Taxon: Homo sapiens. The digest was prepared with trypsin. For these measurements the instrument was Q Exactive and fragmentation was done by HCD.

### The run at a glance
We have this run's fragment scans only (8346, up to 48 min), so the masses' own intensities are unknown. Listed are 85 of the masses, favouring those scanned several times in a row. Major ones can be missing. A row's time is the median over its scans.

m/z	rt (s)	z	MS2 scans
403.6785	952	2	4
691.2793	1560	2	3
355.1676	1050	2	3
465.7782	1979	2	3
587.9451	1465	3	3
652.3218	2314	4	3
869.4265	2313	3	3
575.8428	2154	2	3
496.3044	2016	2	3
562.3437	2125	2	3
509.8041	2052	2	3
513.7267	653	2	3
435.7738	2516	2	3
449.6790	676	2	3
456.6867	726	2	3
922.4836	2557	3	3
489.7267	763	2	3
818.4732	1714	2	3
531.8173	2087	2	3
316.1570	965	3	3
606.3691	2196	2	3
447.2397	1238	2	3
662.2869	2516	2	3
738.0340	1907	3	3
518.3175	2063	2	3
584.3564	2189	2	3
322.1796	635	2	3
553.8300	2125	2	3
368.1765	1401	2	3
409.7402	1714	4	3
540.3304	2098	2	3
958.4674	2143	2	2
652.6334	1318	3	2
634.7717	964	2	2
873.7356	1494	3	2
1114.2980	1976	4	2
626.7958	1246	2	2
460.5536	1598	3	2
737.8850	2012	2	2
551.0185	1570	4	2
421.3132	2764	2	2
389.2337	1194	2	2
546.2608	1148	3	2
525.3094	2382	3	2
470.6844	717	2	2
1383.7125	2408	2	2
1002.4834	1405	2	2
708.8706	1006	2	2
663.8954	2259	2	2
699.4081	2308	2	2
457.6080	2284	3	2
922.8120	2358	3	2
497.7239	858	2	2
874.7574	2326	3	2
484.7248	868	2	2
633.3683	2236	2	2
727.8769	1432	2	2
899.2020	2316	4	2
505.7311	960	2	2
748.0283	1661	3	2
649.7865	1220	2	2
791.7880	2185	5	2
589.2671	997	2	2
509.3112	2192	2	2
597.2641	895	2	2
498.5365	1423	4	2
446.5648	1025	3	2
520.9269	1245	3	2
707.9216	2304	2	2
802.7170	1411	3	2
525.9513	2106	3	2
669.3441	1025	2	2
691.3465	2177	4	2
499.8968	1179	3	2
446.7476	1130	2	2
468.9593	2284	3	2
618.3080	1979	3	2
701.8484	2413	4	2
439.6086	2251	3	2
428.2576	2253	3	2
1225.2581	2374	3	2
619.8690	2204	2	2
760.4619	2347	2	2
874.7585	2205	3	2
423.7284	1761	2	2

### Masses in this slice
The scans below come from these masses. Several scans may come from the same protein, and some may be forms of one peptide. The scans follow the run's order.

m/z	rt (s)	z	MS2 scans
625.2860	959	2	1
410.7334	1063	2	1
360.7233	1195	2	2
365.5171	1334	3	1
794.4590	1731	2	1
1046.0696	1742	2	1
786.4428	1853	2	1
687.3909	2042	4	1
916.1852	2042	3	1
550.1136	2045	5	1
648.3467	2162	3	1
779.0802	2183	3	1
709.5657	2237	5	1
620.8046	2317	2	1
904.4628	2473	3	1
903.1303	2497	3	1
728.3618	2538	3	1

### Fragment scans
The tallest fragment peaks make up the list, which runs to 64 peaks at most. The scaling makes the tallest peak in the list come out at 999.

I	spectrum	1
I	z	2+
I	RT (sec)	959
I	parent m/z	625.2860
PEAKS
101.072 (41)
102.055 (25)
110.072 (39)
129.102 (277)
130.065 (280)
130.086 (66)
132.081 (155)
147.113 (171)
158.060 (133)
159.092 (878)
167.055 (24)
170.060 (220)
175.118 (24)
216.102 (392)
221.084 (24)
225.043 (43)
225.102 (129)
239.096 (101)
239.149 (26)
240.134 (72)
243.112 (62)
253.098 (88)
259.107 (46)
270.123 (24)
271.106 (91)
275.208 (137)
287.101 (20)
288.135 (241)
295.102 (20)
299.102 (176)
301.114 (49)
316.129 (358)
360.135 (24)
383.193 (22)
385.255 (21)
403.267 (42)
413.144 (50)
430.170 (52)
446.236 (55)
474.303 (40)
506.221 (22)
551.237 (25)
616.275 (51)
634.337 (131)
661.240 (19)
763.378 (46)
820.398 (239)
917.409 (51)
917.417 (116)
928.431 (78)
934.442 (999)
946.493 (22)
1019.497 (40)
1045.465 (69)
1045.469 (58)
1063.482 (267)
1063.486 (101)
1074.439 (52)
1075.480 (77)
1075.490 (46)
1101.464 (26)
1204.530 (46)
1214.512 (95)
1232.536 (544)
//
Matched peaks: 147.113 [y1 +K]; 275.208 [y2 +K]; 403.267 [y3 +Q]; 474.303 [y4 +A]; 634.337 [y5 +C(cam)]; 763.378 [y6 +E]; 820.398 [y7 +G]; 934.442 [y8 +N]; 1063.482 [y9 +E]; 316.129 [b2 +WE]; 430.170 [b3 +N]; 129.102 [y1-18]; 130.086 [y1-17]; 385.255 [y3-18]; 917.417 [y8-17]; 1045.469 [y9-18]; 413.144 [b3-17]; 288.135 [a2]; 616.275 [prec-18^2+]; 301.114 [internal-ENG]; 360.135 [internal-C(cam)AQ]; 101.072 [Imm-Q]; 102.055 [Imm-E]; 159.092 [Imm-W]
Likeliest peptide: WENGEC(cam)AQKK (0.99)
From: Beta-lactoglobulin (LGB, P02754, Bos taurus), a common contaminant

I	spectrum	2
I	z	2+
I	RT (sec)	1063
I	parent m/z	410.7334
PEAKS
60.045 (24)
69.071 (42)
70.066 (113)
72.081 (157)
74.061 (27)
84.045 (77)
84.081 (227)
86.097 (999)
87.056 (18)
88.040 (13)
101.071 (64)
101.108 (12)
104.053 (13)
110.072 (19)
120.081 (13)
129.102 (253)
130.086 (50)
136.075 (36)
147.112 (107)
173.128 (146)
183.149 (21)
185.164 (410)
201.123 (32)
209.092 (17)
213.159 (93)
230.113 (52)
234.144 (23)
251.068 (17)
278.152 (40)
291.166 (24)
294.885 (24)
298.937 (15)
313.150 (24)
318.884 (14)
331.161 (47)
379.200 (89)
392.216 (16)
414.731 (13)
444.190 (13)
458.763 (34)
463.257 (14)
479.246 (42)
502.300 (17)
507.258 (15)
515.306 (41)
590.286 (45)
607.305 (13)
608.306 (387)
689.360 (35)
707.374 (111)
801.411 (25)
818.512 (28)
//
Matched peaks: 147.112 [y1 +K]; 278.152 [y2 +M]; 379.200 [y3 +T]; 507.258 [y4 +Q]; 608.306 [y5 +T]; 707.374 [y6 +V]; 213.159 [b2 +IV]; 129.102 [y1-18]; 130.086 [y1-17]; 689.360 [y6-18]; 185.164 [a2]; 173.128 [internal-VT-28]; 201.123 [internal-VT]; 230.113 [internal-TQ]; 313.150 [internal-TQT-18]; 331.161 [internal-TQT]; 72.081 [Imm-V]; 74.061 [Imm-T]; 84.045 [Imm-Q-17]; 84.081 [Imm-K-17]; 86.097 [Imm-L/I]; 101.071 [Imm-Q]; 101.108 [Imm-K]; 104.053 [Imm-M]
Likeliest peptide: IVTQTMK (0.99)
From: Beta-lactoglobulin (LGB, P02754, Bos taurus), a common contaminant

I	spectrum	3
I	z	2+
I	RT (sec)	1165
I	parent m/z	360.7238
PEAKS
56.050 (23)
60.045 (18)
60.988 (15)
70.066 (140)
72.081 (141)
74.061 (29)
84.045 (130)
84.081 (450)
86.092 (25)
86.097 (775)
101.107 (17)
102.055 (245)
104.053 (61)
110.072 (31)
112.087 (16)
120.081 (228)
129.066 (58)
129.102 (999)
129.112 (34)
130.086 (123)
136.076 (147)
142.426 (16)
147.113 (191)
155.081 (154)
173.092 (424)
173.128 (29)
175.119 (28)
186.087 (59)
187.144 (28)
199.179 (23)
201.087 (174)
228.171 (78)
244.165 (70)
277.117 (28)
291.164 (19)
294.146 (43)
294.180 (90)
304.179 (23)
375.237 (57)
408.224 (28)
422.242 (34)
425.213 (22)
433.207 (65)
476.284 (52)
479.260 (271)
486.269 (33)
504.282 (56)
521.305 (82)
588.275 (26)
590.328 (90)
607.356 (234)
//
Matched peaks: none made
Likeliest peptide: no confident match

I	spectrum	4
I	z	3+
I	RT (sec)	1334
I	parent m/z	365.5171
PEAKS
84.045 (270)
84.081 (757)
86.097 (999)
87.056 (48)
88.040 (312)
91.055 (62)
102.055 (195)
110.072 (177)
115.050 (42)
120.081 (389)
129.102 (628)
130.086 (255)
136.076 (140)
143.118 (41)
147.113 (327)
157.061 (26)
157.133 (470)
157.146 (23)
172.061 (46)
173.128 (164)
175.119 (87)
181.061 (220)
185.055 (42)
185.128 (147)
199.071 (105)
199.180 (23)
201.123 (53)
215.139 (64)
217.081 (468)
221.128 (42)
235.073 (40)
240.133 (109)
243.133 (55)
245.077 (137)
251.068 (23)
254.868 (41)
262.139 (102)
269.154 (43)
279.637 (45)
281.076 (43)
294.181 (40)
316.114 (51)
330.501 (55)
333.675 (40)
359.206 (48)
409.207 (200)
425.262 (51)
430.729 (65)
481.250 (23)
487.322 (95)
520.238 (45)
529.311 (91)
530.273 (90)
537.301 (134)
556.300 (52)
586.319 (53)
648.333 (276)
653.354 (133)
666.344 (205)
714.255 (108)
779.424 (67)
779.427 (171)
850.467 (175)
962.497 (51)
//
Matched peaks: 147.113 [y1 +K]; 262.139 [y2 +D]; 409.207 [y3 +F]; 537.301 [y4 +K]; 269.154 [y4^2+]; 666.344 [y5 +E]; 333.675 [y5^2+]; 779.427 [y6 +L]; 850.467 [y7 +A]; 245.077 [b2 +DE]; 316.114 [b3 +A]; 129.102 [y1-18]; 130.086 [y1-17]; 648.333 [y5-18]; 481.250 [y8-18^2+]; 88.040 [a1]; 217.081 [a2]; 157.133 [internal-AL-28]; 185.128 [internal-AL]; 215.139 [internal-LE-28]; 243.133 [internal-LE]; 520.238 [internal-EKFD]; 84.045 [Imm-E-18]; 84.081 [Imm-K-17]; 86.097 [Imm-L/I]; 102.055 [Imm-E]; 120.081 [Imm-F]
Likeliest peptide: DEALEKFDK (0.99)
From: Beta-lactoglobulin (LGB, P02754, Bos taurus), a common contaminant

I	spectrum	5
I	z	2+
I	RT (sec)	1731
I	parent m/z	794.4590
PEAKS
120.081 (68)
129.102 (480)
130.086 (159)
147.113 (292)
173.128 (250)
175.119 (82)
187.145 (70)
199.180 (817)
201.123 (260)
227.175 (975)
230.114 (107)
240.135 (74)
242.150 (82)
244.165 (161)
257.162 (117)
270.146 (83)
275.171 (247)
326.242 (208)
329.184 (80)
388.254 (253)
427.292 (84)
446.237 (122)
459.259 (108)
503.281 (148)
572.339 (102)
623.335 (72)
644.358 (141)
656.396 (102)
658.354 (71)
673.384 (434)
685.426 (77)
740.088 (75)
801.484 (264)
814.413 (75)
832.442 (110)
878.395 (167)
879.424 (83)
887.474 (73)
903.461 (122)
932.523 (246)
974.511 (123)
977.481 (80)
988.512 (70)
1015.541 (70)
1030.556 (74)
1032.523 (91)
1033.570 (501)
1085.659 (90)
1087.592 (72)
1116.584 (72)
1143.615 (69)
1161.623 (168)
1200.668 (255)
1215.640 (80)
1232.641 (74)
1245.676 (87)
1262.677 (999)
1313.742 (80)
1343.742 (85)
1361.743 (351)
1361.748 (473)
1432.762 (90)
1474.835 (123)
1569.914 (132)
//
Matched peaks: 147.113 [y1 +K]; 275.171 [y2 +Q]; 388.254 [y3 +I]; 503.281 [y4 +D]; 673.384 [y6 +GL]; 801.484 [y7 +K]; 932.523 [y8 +M]; 1033.570 [y9 +T]; 1161.623 [y10 +Q]; 1262.677 [y11 +T]; 1361.748 [y12 +V]; 1474.835 [y13 +I]; 227.175 [b2 +LI]; 326.242 [b3 +V]; 427.292 [b4 +T]; 656.396 [b6 +QT]; 1200.668 [b11]; 1313.742 [b12 +I]; 129.102 [y1-18]; 130.086 [y1-17]; 257.162 [y2-18]; 1143.615 [y10-18]; 623.335 [y11-17^2+]; 1343.742 [y12-18]; 199.180 [a2]; 173.128 [internal-VT-28]; 201.123 [internal-VT]; 230.114 [internal-TQ]; 242.150 [internal-IQ]; 329.184 [internal-VTQ]
Likeliest peptide: LIVTQTMKGLDIQK (0.99)
From: Beta-lactoglobulin (LGB, P02754, Bos taurus), a common contaminant

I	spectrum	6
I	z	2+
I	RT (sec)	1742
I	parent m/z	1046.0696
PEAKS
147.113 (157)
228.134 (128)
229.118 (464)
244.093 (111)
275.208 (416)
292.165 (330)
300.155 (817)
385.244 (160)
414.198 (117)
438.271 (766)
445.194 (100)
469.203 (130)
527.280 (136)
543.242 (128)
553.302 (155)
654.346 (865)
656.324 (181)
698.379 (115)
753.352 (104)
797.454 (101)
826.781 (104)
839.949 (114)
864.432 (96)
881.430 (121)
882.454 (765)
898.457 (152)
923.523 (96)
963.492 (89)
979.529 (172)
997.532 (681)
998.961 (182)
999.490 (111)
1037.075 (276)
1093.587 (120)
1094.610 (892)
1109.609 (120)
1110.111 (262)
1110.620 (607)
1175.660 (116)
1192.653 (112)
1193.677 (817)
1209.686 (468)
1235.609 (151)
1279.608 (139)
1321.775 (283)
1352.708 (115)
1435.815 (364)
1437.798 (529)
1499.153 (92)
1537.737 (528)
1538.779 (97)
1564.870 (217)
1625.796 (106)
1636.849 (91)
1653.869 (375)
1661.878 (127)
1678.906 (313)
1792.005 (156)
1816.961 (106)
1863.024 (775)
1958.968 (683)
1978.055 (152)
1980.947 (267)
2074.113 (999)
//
Matched peaks: 147.113 [y1 +K]; 275.208 [y2 +K]; 438.271 [y3 +Y]; 553.302 [y4 +D]; 654.346 [y5 +T]; 882.454 [y7 +LD]; 1094.610 [y9 +LV]; 1193.677 [y10 +V]; 1321.775 [y11 +K]; 1435.815 [y12 +N]; 1564.870 [y13 +E]; 1678.906 [y14 +N]; 839.949 [y14^2+]; 1792.005 [y15 +L]; 1863.024 [y16 +A]; 1978.055 [y17 +D]; 229.118 [b2 +ID]; 300.155 [b3 +A]; 527.280 [b5 +LN]; 656.324 [b6 +E]; 898.457 [b8 +NK]; 997.532 [b9 +V]; 1110.620 [b10 +L]; 1209.686 [b11 +V]; 1437.798 [b13 +LD]; 1653.869 [b15 +TD]; 1175.660 [y10-18]; 1661.878 [y14-17]; 881.430 [b8-17]; 979.529 [b9-18]; 1093.587 [b10-17]; 1192.653 [b11-17]; 1636.849 [b15-17]; 1037.075 [prec-18^2+]; 228.134 [internal-LN]; 244.093 [internal-NE]; 292.165 [internal-YK]; 414.198 [internal-DALN]; 445.194 [internal-LDTD]
Likeliest peptide: IDALNENKVLVLDTDYKK (0.99)
From: Beta-lactoglobulin (LGB, P02754, Bos taurus), a common contaminant

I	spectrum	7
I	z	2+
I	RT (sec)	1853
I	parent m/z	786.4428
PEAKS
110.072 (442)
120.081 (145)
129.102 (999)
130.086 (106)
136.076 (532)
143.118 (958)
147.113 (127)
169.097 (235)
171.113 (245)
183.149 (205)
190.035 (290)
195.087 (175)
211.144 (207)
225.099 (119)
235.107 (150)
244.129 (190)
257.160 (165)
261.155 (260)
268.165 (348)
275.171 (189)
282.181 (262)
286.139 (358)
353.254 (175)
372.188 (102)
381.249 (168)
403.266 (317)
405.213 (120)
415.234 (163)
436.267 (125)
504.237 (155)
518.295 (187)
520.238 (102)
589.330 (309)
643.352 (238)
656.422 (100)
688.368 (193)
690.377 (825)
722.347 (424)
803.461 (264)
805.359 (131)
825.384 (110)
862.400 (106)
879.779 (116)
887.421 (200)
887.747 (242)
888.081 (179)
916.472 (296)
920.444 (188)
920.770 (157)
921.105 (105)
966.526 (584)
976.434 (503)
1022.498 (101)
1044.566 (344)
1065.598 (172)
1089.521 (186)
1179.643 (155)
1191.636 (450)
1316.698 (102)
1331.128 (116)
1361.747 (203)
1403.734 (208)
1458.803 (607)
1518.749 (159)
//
Matched peaks: 147.113 [y1 +K]; 261.155 [y2 +N]; 504.237 [y4 +NE]; 688.368 [y6 +AL]; 916.472 [y8 +ID]; 1044.566 [y9 +K]; 1191.636 [y10 +F]; 1361.747 [y12 +AV]; 1458.803 [y13 +P]; 211.144 [b2 +IP]; 282.181 [b3 +A]; 381.249 [b4 +V]; 129.102 [y1-18]; 130.086 [y1-17]; 244.129 [y2-17]; 372.188 [y3-18]; 183.149 [a2]; 353.254 [a4]; 268.165 [internal-PAV]; 415.234 [internal-PAVF]; 120.081 [Imm-F]
Likeliest peptide: IPAVFKIDALNENK (0.99)
From: Beta-lactoglobulin (LGB, P02754, Bos taurus), a common contaminant

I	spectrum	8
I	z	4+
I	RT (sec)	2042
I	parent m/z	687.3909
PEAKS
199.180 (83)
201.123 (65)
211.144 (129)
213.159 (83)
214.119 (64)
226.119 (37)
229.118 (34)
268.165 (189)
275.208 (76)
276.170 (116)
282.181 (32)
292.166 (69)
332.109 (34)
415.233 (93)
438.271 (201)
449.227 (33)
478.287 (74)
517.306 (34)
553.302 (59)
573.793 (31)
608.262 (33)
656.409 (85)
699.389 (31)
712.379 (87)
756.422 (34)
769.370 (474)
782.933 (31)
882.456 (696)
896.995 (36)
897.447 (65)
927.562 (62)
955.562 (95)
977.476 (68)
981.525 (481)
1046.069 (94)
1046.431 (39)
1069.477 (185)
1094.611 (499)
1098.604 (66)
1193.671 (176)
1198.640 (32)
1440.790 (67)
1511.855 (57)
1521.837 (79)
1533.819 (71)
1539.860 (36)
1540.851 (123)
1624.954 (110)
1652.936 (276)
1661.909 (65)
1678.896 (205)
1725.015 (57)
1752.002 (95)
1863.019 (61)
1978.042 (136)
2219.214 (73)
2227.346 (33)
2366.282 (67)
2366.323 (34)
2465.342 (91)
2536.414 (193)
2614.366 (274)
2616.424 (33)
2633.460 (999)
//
Relative to scan 6, this peptide measures about 655.41 Da heavier. Recurring here: scan 6's y3, y4, y7, y9, y10, y14, y16 and y17. Shifted by that mass: that scan's b3 to 955.562 (b9 here), b9 to 1652.936 (b15 here).
Matched peaks: 275.208 [y2 +KK]; 438.271 [y3 +Y]; 553.302 [y4 +D]; 769.370 [y6 +DT]; 882.456 [y7 +L]; 981.525 [y8 +V]; 1094.611 [y9 +L]; 1193.671 [y10 +V]; 782.933 [y13^2+ +ENK]; 1678.896 [y14 +N]; 1863.019 [y16 +AL]; 1978.042 [y17 +D]; 1046.069 [y18^2+ +I]; 2219.214 [y19 +K]; 2366.282 [y20 +F]; 2465.342 [y21 +V]; 2536.414 [y22 +A]; 2633.460 [y23 +P]; 211.144 [b2 +IP]; 282.181 [b3 +A]; 656.409 [b6 +VFK]; 955.562 [b9 +IDA]; 478.287 [b9^2+]; 1652.936 [b15]; 2616.424 [y23-17]; 927.562 [a9]; 201.123 [internal-ID-28]; 213.159 [internal-VL]; 229.118 [internal-ID]; 268.165 [internal-PAV]; 276.170 [internal-FK]; 292.166 [internal-YK]; 332.109 [internal-DTD]; 415.233 [internal-PAVF]
Likeliest peptide: IPAVFKIDALNENKVLVLDTDYKK (0.99)
From: Beta-lactoglobulin (LGB, P02754, Bos taurus), a common contaminant

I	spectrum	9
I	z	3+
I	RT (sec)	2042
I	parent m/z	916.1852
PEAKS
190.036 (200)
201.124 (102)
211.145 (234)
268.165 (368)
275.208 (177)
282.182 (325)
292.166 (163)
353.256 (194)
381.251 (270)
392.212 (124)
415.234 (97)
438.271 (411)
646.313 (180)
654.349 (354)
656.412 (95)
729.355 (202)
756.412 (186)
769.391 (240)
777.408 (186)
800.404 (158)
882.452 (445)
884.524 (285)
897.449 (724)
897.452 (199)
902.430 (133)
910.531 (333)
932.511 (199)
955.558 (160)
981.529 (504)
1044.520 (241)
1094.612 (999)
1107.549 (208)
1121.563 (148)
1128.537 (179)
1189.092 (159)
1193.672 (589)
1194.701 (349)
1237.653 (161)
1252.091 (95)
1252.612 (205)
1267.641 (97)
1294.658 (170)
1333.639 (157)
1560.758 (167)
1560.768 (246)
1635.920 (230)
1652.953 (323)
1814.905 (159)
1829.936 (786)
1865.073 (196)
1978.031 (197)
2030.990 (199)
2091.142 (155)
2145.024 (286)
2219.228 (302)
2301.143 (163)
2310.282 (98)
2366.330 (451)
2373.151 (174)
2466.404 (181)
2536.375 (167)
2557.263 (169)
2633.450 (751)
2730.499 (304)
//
Same neutral mass as scan 8, in a different charge state and at about the same time. Recurring here: scan 8's y8, y9, y10, y17, y19, y20, y22 and y23.
Matched peaks: 275.208 [y2 +KK]; 438.271 [y3 +Y]; 654.349 [y5 +TD]; 882.452 [y7 +LD]; 981.529 [y8 +V]; 1094.612 [y9 +L]; 1193.672 [y10 +V]; 1978.031 [y17]; 2091.142 [y18 +I]; 2219.228 [y19 +K]; 2366.330 [y20 +F]; 2536.375 [y22 +AV]; 2633.450 [y23 +P]; 211.145 [b2 +IP]; 282.182 [b3 +A]; 381.251 [b4 +V]; 656.412 [b6 +FK]; 884.524 [b8 +ID]; 955.558 [b9 +A]; 1652.953 [b15]; 1865.073 [b17 +LV]; 1635.920 [b15-17]; 353.256 [a4]; 268.165 [internal-PAV]; 292.166 [internal-YK]; 415.234 [internal-PAVF]
Likeliest peptide: IPAVFKIDALNENKVLVLDTDYKK (0.99)
From: Beta-lactoglobulin (LGB, P02754, Bos taurus), a common contaminant

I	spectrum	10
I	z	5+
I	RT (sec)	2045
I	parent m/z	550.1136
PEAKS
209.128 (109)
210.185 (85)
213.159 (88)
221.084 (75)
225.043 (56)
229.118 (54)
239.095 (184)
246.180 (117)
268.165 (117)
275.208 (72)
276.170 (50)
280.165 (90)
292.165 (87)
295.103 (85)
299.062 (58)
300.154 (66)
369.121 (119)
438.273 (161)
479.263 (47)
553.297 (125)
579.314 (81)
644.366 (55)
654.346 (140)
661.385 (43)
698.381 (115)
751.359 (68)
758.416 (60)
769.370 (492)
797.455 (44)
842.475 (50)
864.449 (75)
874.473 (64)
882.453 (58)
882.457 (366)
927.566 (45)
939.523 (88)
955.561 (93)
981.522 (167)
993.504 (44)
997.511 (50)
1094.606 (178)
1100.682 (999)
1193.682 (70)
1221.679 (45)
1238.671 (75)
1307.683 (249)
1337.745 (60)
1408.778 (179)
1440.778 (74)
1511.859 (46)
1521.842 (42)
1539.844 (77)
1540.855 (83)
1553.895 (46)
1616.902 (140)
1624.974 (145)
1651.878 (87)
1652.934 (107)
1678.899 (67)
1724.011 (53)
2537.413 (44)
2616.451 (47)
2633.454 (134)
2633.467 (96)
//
The same neutral mass as scan 9, at another charge and at about the same time. The peaks in common include scan 9's y2, y3, y5, y7, y8, y9, y10 and y23.
Matched peaks: 275.208 [y2 +KK]; 438.273 [y3 +Y]; 553.297 [y4 +D]; 654.346 [y5 +T]; 769.370 [y6 +D]; 882.457 [y7 +L]; 981.522 [y8 +V]; 1094.606 [y9 +L]; 1193.682 [y10 +V]; 661.385 [y11^2+ +K]; 1678.899 [y14 +NEN]; 2633.454 [y23]; 955.561 [b9]; 1652.934 [b15]; 751.359 [y6-18]; 864.449 [y7-18]; 2616.451 [y23-17]; 927.566 [a9]; 268.165 [internal-PAV]; 300.154 [internal-IDA]
Likeliest peptide: IPAVFKIDALNENKVLVLDTDYKK (0.99)
From: Beta-lactoglobulin (LGB, P02754, Bos taurus), a common contaminant

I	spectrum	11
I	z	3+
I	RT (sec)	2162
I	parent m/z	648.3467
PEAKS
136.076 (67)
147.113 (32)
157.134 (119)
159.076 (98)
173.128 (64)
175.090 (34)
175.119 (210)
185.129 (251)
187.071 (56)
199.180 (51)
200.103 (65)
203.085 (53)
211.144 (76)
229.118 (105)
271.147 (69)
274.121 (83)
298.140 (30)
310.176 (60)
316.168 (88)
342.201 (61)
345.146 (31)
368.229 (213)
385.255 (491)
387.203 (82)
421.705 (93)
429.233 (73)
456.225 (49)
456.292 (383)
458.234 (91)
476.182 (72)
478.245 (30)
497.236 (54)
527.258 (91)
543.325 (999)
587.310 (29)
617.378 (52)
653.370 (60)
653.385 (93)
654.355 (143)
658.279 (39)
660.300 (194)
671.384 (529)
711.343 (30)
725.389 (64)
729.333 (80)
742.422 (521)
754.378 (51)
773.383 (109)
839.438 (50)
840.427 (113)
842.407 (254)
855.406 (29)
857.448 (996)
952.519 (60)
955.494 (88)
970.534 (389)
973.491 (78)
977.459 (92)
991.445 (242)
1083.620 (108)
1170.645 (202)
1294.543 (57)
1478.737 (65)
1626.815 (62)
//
Matched peaks: 175.119 [y1 +R]; 385.255 [y3 +PL]; 456.292 [y4 +A]; 543.325 [y5 +S]; 671.384 [y6 +Q]; 742.422 [y7 +A]; 857.448 [y8 +D]; 429.233 [y8^2+]; 970.534 [y9 +L]; 1083.620 [y10 +L]; 1170.645 [y11 +S]; 185.129 [b2 +LA]; 316.168 [b3 +M]; 387.203 [b4 +A]; 660.300 [b7 +ASD]; 773.383 [b8 +I]; 973.491 [b10 +SL]; 368.229 [y3-17]; 653.370 [y6-18]; 654.355 [y6-17]; 725.389 [y7-17]; 839.438 [y8-18]; 840.427 [y8-17]; 952.519 [y9-18]; 527.258 [b6-18]; 842.407 [b9-18]; 955.494 [b10-18]; 157.134 [a2]; 159.076 [internal-AS]; 175.090 [internal-AM-28]; 187.071 [internal-DA]; 200.103 [internal-AQ]; 203.085 [internal-AM]; 211.144 [internal-PL]; 229.118 [internal-DI]; 274.121 [internal-AMA]; 342.201 [internal-LLD]
Likeliest peptide: LAMAASDISLLDAQSAPLR (0.99)
From: Beta-lactoglobulin (LGB, P02754, Bos taurus), a common contaminant

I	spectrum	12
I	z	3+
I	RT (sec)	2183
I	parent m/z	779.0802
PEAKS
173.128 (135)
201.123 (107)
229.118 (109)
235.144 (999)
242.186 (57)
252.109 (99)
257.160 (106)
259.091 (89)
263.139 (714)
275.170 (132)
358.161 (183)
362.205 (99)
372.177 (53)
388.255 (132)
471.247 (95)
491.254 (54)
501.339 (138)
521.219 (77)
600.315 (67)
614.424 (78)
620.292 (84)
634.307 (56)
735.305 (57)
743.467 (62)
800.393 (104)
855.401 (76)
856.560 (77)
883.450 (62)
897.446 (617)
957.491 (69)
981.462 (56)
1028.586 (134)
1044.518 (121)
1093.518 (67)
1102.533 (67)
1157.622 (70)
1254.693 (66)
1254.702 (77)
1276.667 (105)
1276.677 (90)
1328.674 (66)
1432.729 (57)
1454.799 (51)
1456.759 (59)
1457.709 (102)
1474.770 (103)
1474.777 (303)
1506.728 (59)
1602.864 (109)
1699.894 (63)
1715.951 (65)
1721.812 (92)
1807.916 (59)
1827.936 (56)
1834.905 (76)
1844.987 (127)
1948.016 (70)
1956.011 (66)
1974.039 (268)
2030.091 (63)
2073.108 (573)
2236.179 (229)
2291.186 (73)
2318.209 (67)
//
Matched peaks: 275.170 [y2 +QK]; 388.255 [y3 +L]; 501.339 [y4 +L]; 614.424 [y5 +I]; 743.467 [y6 +E]; 856.560 [y7 +L]; 1028.586 [y9 +GD]; 1276.677 [y11 +PE(na)]; 1474.777 [y13 +PT]; 1602.864 [y14 +K]; 1715.951 [y15 +L]; 1844.987 [y16 +E]; 1974.039 [y17 +E]; 2073.108 [y18 +V]; 2236.179 [y19 +Y]; 263.139 [b2 +VY]; 362.205 [b3 +V]; 491.254 [b4 +E]; 620.292 [b5 +E]; 1721.812 [b15]; 1834.905 [b16 +I]; 1948.016 [b17 +L]; 257.160 [y2-18]; 1456.759 [y13-18]; 1956.011 [y17-18]; 471.247 [b8-17^2+]; 235.144 [a2]; 201.123 [internal-VE-28]; 229.118 [internal-VE]; 242.186 [internal-LK]; 259.091 [internal-EE]; 358.161 [internal-VEE]; 372.177 [internal-EEL]
Likeliest peptide: VYVEELKPTPEGDLEILLQK plus a sodium ion in place of a proton (+21.982 Da), site not determined (0.90)
From: Beta-lactoglobulin (LGB, P02754, Bos taurus), a common contaminant

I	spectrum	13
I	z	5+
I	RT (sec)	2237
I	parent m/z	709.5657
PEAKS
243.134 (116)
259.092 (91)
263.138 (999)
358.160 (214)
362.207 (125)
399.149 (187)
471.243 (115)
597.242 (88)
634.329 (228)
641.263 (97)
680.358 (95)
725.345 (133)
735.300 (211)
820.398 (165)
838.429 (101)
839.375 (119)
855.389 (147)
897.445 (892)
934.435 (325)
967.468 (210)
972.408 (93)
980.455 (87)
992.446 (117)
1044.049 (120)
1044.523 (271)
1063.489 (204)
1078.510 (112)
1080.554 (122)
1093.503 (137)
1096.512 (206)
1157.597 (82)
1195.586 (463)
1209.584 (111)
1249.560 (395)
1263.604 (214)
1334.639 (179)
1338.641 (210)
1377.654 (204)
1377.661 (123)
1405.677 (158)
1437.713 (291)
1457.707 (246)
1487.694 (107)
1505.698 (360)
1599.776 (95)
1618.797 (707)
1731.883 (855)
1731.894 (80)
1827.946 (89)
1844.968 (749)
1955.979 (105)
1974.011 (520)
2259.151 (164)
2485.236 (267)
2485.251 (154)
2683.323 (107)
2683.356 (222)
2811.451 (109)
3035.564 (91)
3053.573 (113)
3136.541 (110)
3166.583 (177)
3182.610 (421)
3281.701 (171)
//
Relative to scan 1, the neutral mass is about 2294.23 Da heavier. The peaks in common include that scan's y5, y7, y8 and y9.
Matched peaks: 634.329 [y5]; 820.398 [y7 +GE]; 934.435 [y8 +N]; 1063.489 [y9 +E]; 1249.560 [y10 +W]; 1377.661 [y11 +K]; 1505.698 [y12 +Q]; 1618.797 [y13 +L]; 1731.883 [y14 +L]; 1844.968 [y15 +I]; 1974.011 [y16 +E]; 1044.049 [y17^2+ +L]; 2259.151 [y19 +GD]; 2485.236 [y21 +PE]; 2683.356 [y23 +PT]; 2811.451 [y24 +K]; 3053.573 [y26 +EL]; 3182.610 [y27 +E]; 3281.701 [y28 +V]; 263.138 [b2 +VY]; 362.207 [b3 +V]; 1457.707 [b13]; 1487.694 [y12-18]; 1827.946 [y15-17]; 1955.979 [y16-18]; 3035.564 [y26-18]; 471.243 [b8-17^2+]; 243.134 [internal-EL]; 259.092 [internal-EE]; 358.160 [internal-VEE]; 399.149 [internal-PEGD]
Likeliest peptide: VYVEELKPTPEGDLEILLQKWENGEC(cam)AQKK (0.99)
From: Beta-lactoglobulin (LGB, P02754, Bos taurus), a common contaminant

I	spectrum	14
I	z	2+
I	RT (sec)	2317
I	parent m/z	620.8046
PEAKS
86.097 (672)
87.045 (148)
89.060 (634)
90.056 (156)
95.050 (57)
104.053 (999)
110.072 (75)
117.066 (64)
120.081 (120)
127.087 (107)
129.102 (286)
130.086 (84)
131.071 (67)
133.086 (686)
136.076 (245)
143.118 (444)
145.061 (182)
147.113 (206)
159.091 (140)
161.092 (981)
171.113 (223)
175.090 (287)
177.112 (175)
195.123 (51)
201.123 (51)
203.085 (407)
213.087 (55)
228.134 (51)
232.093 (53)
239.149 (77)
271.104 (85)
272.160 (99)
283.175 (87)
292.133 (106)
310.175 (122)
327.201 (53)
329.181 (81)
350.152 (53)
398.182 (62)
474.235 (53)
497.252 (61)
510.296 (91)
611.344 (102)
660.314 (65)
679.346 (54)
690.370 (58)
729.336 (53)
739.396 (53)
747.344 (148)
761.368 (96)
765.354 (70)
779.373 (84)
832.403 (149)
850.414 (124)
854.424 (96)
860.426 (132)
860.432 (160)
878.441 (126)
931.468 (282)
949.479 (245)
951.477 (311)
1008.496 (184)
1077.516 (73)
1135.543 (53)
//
Matched peaks: 90.056 [y1 +A]; 161.092 [y2 +A]; 292.133 [y3 +M]; 171.113 [b2 +VA]; 228.134 [b3 +G]; 329.181 [b4 +T]; 765.354 [b7 +WYS]; 878.441 [b8 +L]; 949.479 [b9 +A]; 497.252 [b5-18]; 660.314 [b6-18]; 747.344 [b7-18]; 860.432 [b8-18]; 931.468 [b9-18]; 143.118 [a2]; 175.090 [internal-AM-28]; 201.123 [internal-SL]; 203.085 [internal-AM]; 272.160 [internal-SLA]; 350.152 [internal-WY]; 86.097 [Imm-L/I]; 104.053 [Imm-M]; 136.076 [Imm-Y]; 159.091 [Imm-W]
Likeliest peptide: VAGTWYSLAMAA (0.99)
From: Beta-lactoglobulin (LGB, P02754, Bos taurus), a common contaminant

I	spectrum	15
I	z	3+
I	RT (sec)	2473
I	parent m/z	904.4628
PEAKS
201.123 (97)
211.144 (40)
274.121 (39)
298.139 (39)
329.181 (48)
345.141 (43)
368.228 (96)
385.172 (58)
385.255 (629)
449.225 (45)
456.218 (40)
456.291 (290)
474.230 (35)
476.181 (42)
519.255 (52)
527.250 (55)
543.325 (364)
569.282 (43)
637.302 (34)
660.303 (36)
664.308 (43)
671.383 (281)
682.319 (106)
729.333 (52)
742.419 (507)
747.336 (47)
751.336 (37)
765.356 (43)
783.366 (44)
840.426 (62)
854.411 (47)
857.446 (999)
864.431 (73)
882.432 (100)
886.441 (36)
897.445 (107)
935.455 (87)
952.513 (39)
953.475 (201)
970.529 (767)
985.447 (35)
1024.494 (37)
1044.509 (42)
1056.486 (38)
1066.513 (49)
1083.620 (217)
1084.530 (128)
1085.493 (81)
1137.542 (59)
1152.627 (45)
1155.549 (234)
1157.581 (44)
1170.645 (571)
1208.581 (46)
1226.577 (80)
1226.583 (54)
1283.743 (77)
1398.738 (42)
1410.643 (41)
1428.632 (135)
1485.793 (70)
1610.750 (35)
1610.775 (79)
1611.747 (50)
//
Compared with scan 11, this peptide measures about 768.35 Da heavier. Recurring here: scan 11's y4, y5, y6, y7, y8, y9, y10 and y11. Shifted by that mass: that scan's b2 to 953.475 (b9 here), b4 to 1155.549 (b11 here), b7 to 1428.632 (b14 here).
Matched peaks: 385.255 [y3 +PLR]; 456.291 [y4 +A]; 543.325 [y5 +S]; 671.383 [y6 +Q]; 742.419 [y7 +A]; 857.446 [y8 +D]; 970.529 [y9 +L]; 1083.620 [y10 +L]; 1170.645 [y11 +S]; 1283.743 [y12 +I]; 1485.793 [y14 +SD]; 329.181 [b4]; 519.255 [b5 +W(kyn)]; 682.319 [b6 +Y]; 882.432 [b8 +SL]; 953.475 [b9 +A]; 1155.549 [b11 +MA]; 1226.583 [b12 +A]; 1428.632 [b14 +SD]; 368.228 [y3-17]; 840.426 [y8-17]; 952.513 [y9-18]; 1152.627 [y11-18]; 664.308 [b6-18]; 751.336 [b7-18]; 864.431 [b8-18]; 935.455 [b9-18]; 1066.513 [b10-18]; 1137.542 [b11-18]; 1208.581 [b12-18]; 1410.643 [b14-18]; 1610.750 [b16-18]; 201.123 [internal-SL]; 211.144 [internal-PL]; 274.121 [internal-AMA]; 345.141 [internal-AASD]; 1611.747 [b16-18 M+1]
Likeliest peptide: VAGTW(kyn)YSLAMAASDISLLDAQSAPLR (0.90)
From: Beta-lactoglobulin (LGB, P02754, Bos taurus), a common contaminant

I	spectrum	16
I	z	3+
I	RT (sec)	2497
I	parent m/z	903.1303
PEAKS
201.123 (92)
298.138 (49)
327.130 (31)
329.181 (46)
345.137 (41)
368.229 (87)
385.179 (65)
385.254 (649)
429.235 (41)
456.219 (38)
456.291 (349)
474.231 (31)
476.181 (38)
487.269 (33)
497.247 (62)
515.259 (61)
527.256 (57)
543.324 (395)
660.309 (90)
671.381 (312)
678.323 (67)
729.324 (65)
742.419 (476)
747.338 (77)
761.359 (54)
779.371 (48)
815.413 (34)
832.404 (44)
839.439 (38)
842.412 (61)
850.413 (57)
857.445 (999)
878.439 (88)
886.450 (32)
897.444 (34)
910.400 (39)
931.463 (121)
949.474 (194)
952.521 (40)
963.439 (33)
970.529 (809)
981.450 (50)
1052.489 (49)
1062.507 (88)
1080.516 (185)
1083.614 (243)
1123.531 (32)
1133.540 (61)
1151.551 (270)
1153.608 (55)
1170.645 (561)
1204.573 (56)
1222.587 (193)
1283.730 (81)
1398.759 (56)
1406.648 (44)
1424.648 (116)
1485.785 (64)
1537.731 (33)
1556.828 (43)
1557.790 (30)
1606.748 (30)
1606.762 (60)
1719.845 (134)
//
Against scan 15, the neutral mass is about 4.00 Da lighter. The peaks in common include scan 15's y6, y7, y8, y9, y10, y11, y12 and y14. Moved by the same mass: scan 15's b5 to 515.259, b6 to 678.323, b8 to 878.439, b9 to 949.474, b11 to 1151.551.
Matched peaks: 385.254 [y3 +PLR]; 456.291 [y4 +A]; 543.324 [y5 +S]; 671.381 [y6 +Q]; 742.419 [y7 +A]; 857.445 [y8 +D]; 970.529 [y9 +L]; 1083.614 [y10 +L]; 1170.645 [y11 +S]; 1283.730 [y12 +I]; 1398.759 [y13 +D]; 1485.785 [y14 +S]; 1556.828 [y15 +A]; 329.181 [b4]; 515.259 [b5 +W]; 678.323 [b6 +Y]; 878.439 [b8 +SL]; 949.474 [b9 +A]; 1080.516 [b10 +M]; 1151.551 [b11 +A]; 1222.587 [b12 +A]; 1424.648 [b14 +SD]; 1537.731 [b15 +I]; 368.229 [y3-17]; 839.439 [y8-18]; 952.521 [y9-18]; 1153.608 [y11-17]; 497.247 [b5-18]; 660.309 [b6-18]; 747.338 [b7-18]; 931.463 [b9-18]; 1062.507 [b10-18]; 1133.540 [b11-18]; 1204.573 [b12-18]; 1406.648 [b14-18]; 1606.762 [b16-18]; 1719.845 [b17-18]; 487.269 [a5]; 897.444 [prec-17^3+]; 201.123 [internal-SL]; 345.137 [internal-AASD]; 429.235 [internal-DISL]
Likeliest peptide: VAGTWYSLAMAASDISLLDAQSAPLR (0.99)
From: Beta-lactoglobulin (LGB, P02754, Bos taurus), a common contaminant

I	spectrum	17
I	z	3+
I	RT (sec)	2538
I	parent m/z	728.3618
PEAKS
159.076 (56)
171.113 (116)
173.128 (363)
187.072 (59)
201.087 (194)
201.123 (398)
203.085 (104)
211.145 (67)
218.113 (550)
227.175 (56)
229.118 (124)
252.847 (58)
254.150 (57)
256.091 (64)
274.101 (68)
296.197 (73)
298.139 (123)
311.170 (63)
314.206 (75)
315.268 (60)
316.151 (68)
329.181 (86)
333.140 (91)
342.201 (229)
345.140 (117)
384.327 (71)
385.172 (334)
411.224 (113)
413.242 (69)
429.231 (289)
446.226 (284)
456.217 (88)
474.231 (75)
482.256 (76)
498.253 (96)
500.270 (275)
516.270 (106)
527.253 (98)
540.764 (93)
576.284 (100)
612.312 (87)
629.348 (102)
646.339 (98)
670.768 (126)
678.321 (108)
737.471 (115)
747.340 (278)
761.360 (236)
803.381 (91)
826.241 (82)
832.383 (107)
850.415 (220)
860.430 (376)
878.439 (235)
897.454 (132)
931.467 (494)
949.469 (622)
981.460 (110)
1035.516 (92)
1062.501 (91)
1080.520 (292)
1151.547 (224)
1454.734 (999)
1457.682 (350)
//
Compared with scan 16, the neutral mass is about 524.31 Da lighter. Recurring here: scan 16's b4, b6, b8, b9, b10 and b11. Moved by the same mass: scan 16's y7 to 218.113 (y2 here), y8 to 333.140 (y3 here), y9 to 446.226 (y4 here), y11 to 646.339 (y6 here).
Matched peaks: 218.113 [y2 +AQ]; 333.140 [y3 +D]; 446.226 [y4 +L]; 646.339 [y6 +SL]; 171.113 [b2 +VA]; 329.181 [b4 +GT]; 678.321 [b6 +WY]; 878.439 [b8 +SL]; 949.469 [b9 +A]; 1080.520 [b10 +M]; 1151.547 [b11 +A]; 201.087 [y2-17]; 311.170 [b4-18]; 747.340 [b7-18]; 860.430 [b8-18]; 931.467 [b9-18]; 1062.501 [b10-18]; 256.091 [internal-ASD-18]; 274.101 [internal-ASD]; 296.197 [internal-ISL-18]; 298.139 [internal-SDI-18]; 314.206 [internal-ISL]; 316.151 [internal-SDI]; 342.201 [internal-LLD]; 345.140 [internal-AASD]; 429.231 [internal-DISL]
Likeliest peptide: VAGTWYSLAMAASDISLLDAQ (0.99)
From: Beta-lactoglobulin (LGB, P02754, Bos taurus), a common contaminant

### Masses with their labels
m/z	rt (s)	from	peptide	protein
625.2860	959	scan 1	WENGEC(cam)AQKK	LGB of Bos taurus, a contaminant
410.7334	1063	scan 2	IVTQTMK	LGB of Bos taurus, a contaminant
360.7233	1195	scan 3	unlabelled	-
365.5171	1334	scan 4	DEALEKFDK	LGB of Bos taurus, a contaminant
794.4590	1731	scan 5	LIVTQTMKGLDIQK	LGB of Bos taurus, a contaminant
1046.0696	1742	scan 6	IDALNENKVLVLDTDYKK	LGB of Bos taurus, a contaminant
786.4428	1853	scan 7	IPAVFKIDALNENK	LGB of Bos taurus, a contaminant
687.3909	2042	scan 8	IPAVFKIDALNENKVLVLDTDYKK	LGB of Bos taurus, a contaminant
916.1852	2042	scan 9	IPAVFKIDALNENKVLVLDTDYKK	LGB of Bos taurus, a contaminant
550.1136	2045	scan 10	IPAVFKIDALNENKVLVLDTDYKK	LGB of Bos taurus, a contaminant
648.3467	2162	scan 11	LAMAASDISLLDAQSAPLR	LGB of Bos taurus, a contaminant
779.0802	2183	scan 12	VYVEELKPTPEGDLEILLQK and a sodium ion in place of a proton (+21.982 Da), position not fixed by the fragments	LGB of Bos taurus, a contaminant
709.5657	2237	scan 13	VYVEELKPTPEGDLEILLQKWENGEC(cam)AQKK	LGB of Bos taurus, a contaminant
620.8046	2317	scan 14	VAGTWYSLAMAA	LGB of Bos taurus, a contaminant
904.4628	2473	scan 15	VAGTW(kyn)YSLAMAASDISLLDAQSAPLR	LGB of Bos taurus, a contaminant
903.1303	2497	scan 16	VAGTWYSLAMAASDISLLDAQSAPLR	LGB of Bos taurus, a contaminant
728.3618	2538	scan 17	VAGTWYSLAMAASDISLLDAQ	LGB of Bos taurus, a contaminant

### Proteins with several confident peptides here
- Scans 1, 2, 4, 5, 6, 7, 8, 9, 10, 11, 12, 13, 14, 15, 16 and 17: 13 peptides of Beta-lactoglobulin (LGB, P02754, Bos taurus), a common contaminant. These scans cover residues 17-86, 94-117 and 146-154 of its 178 residues.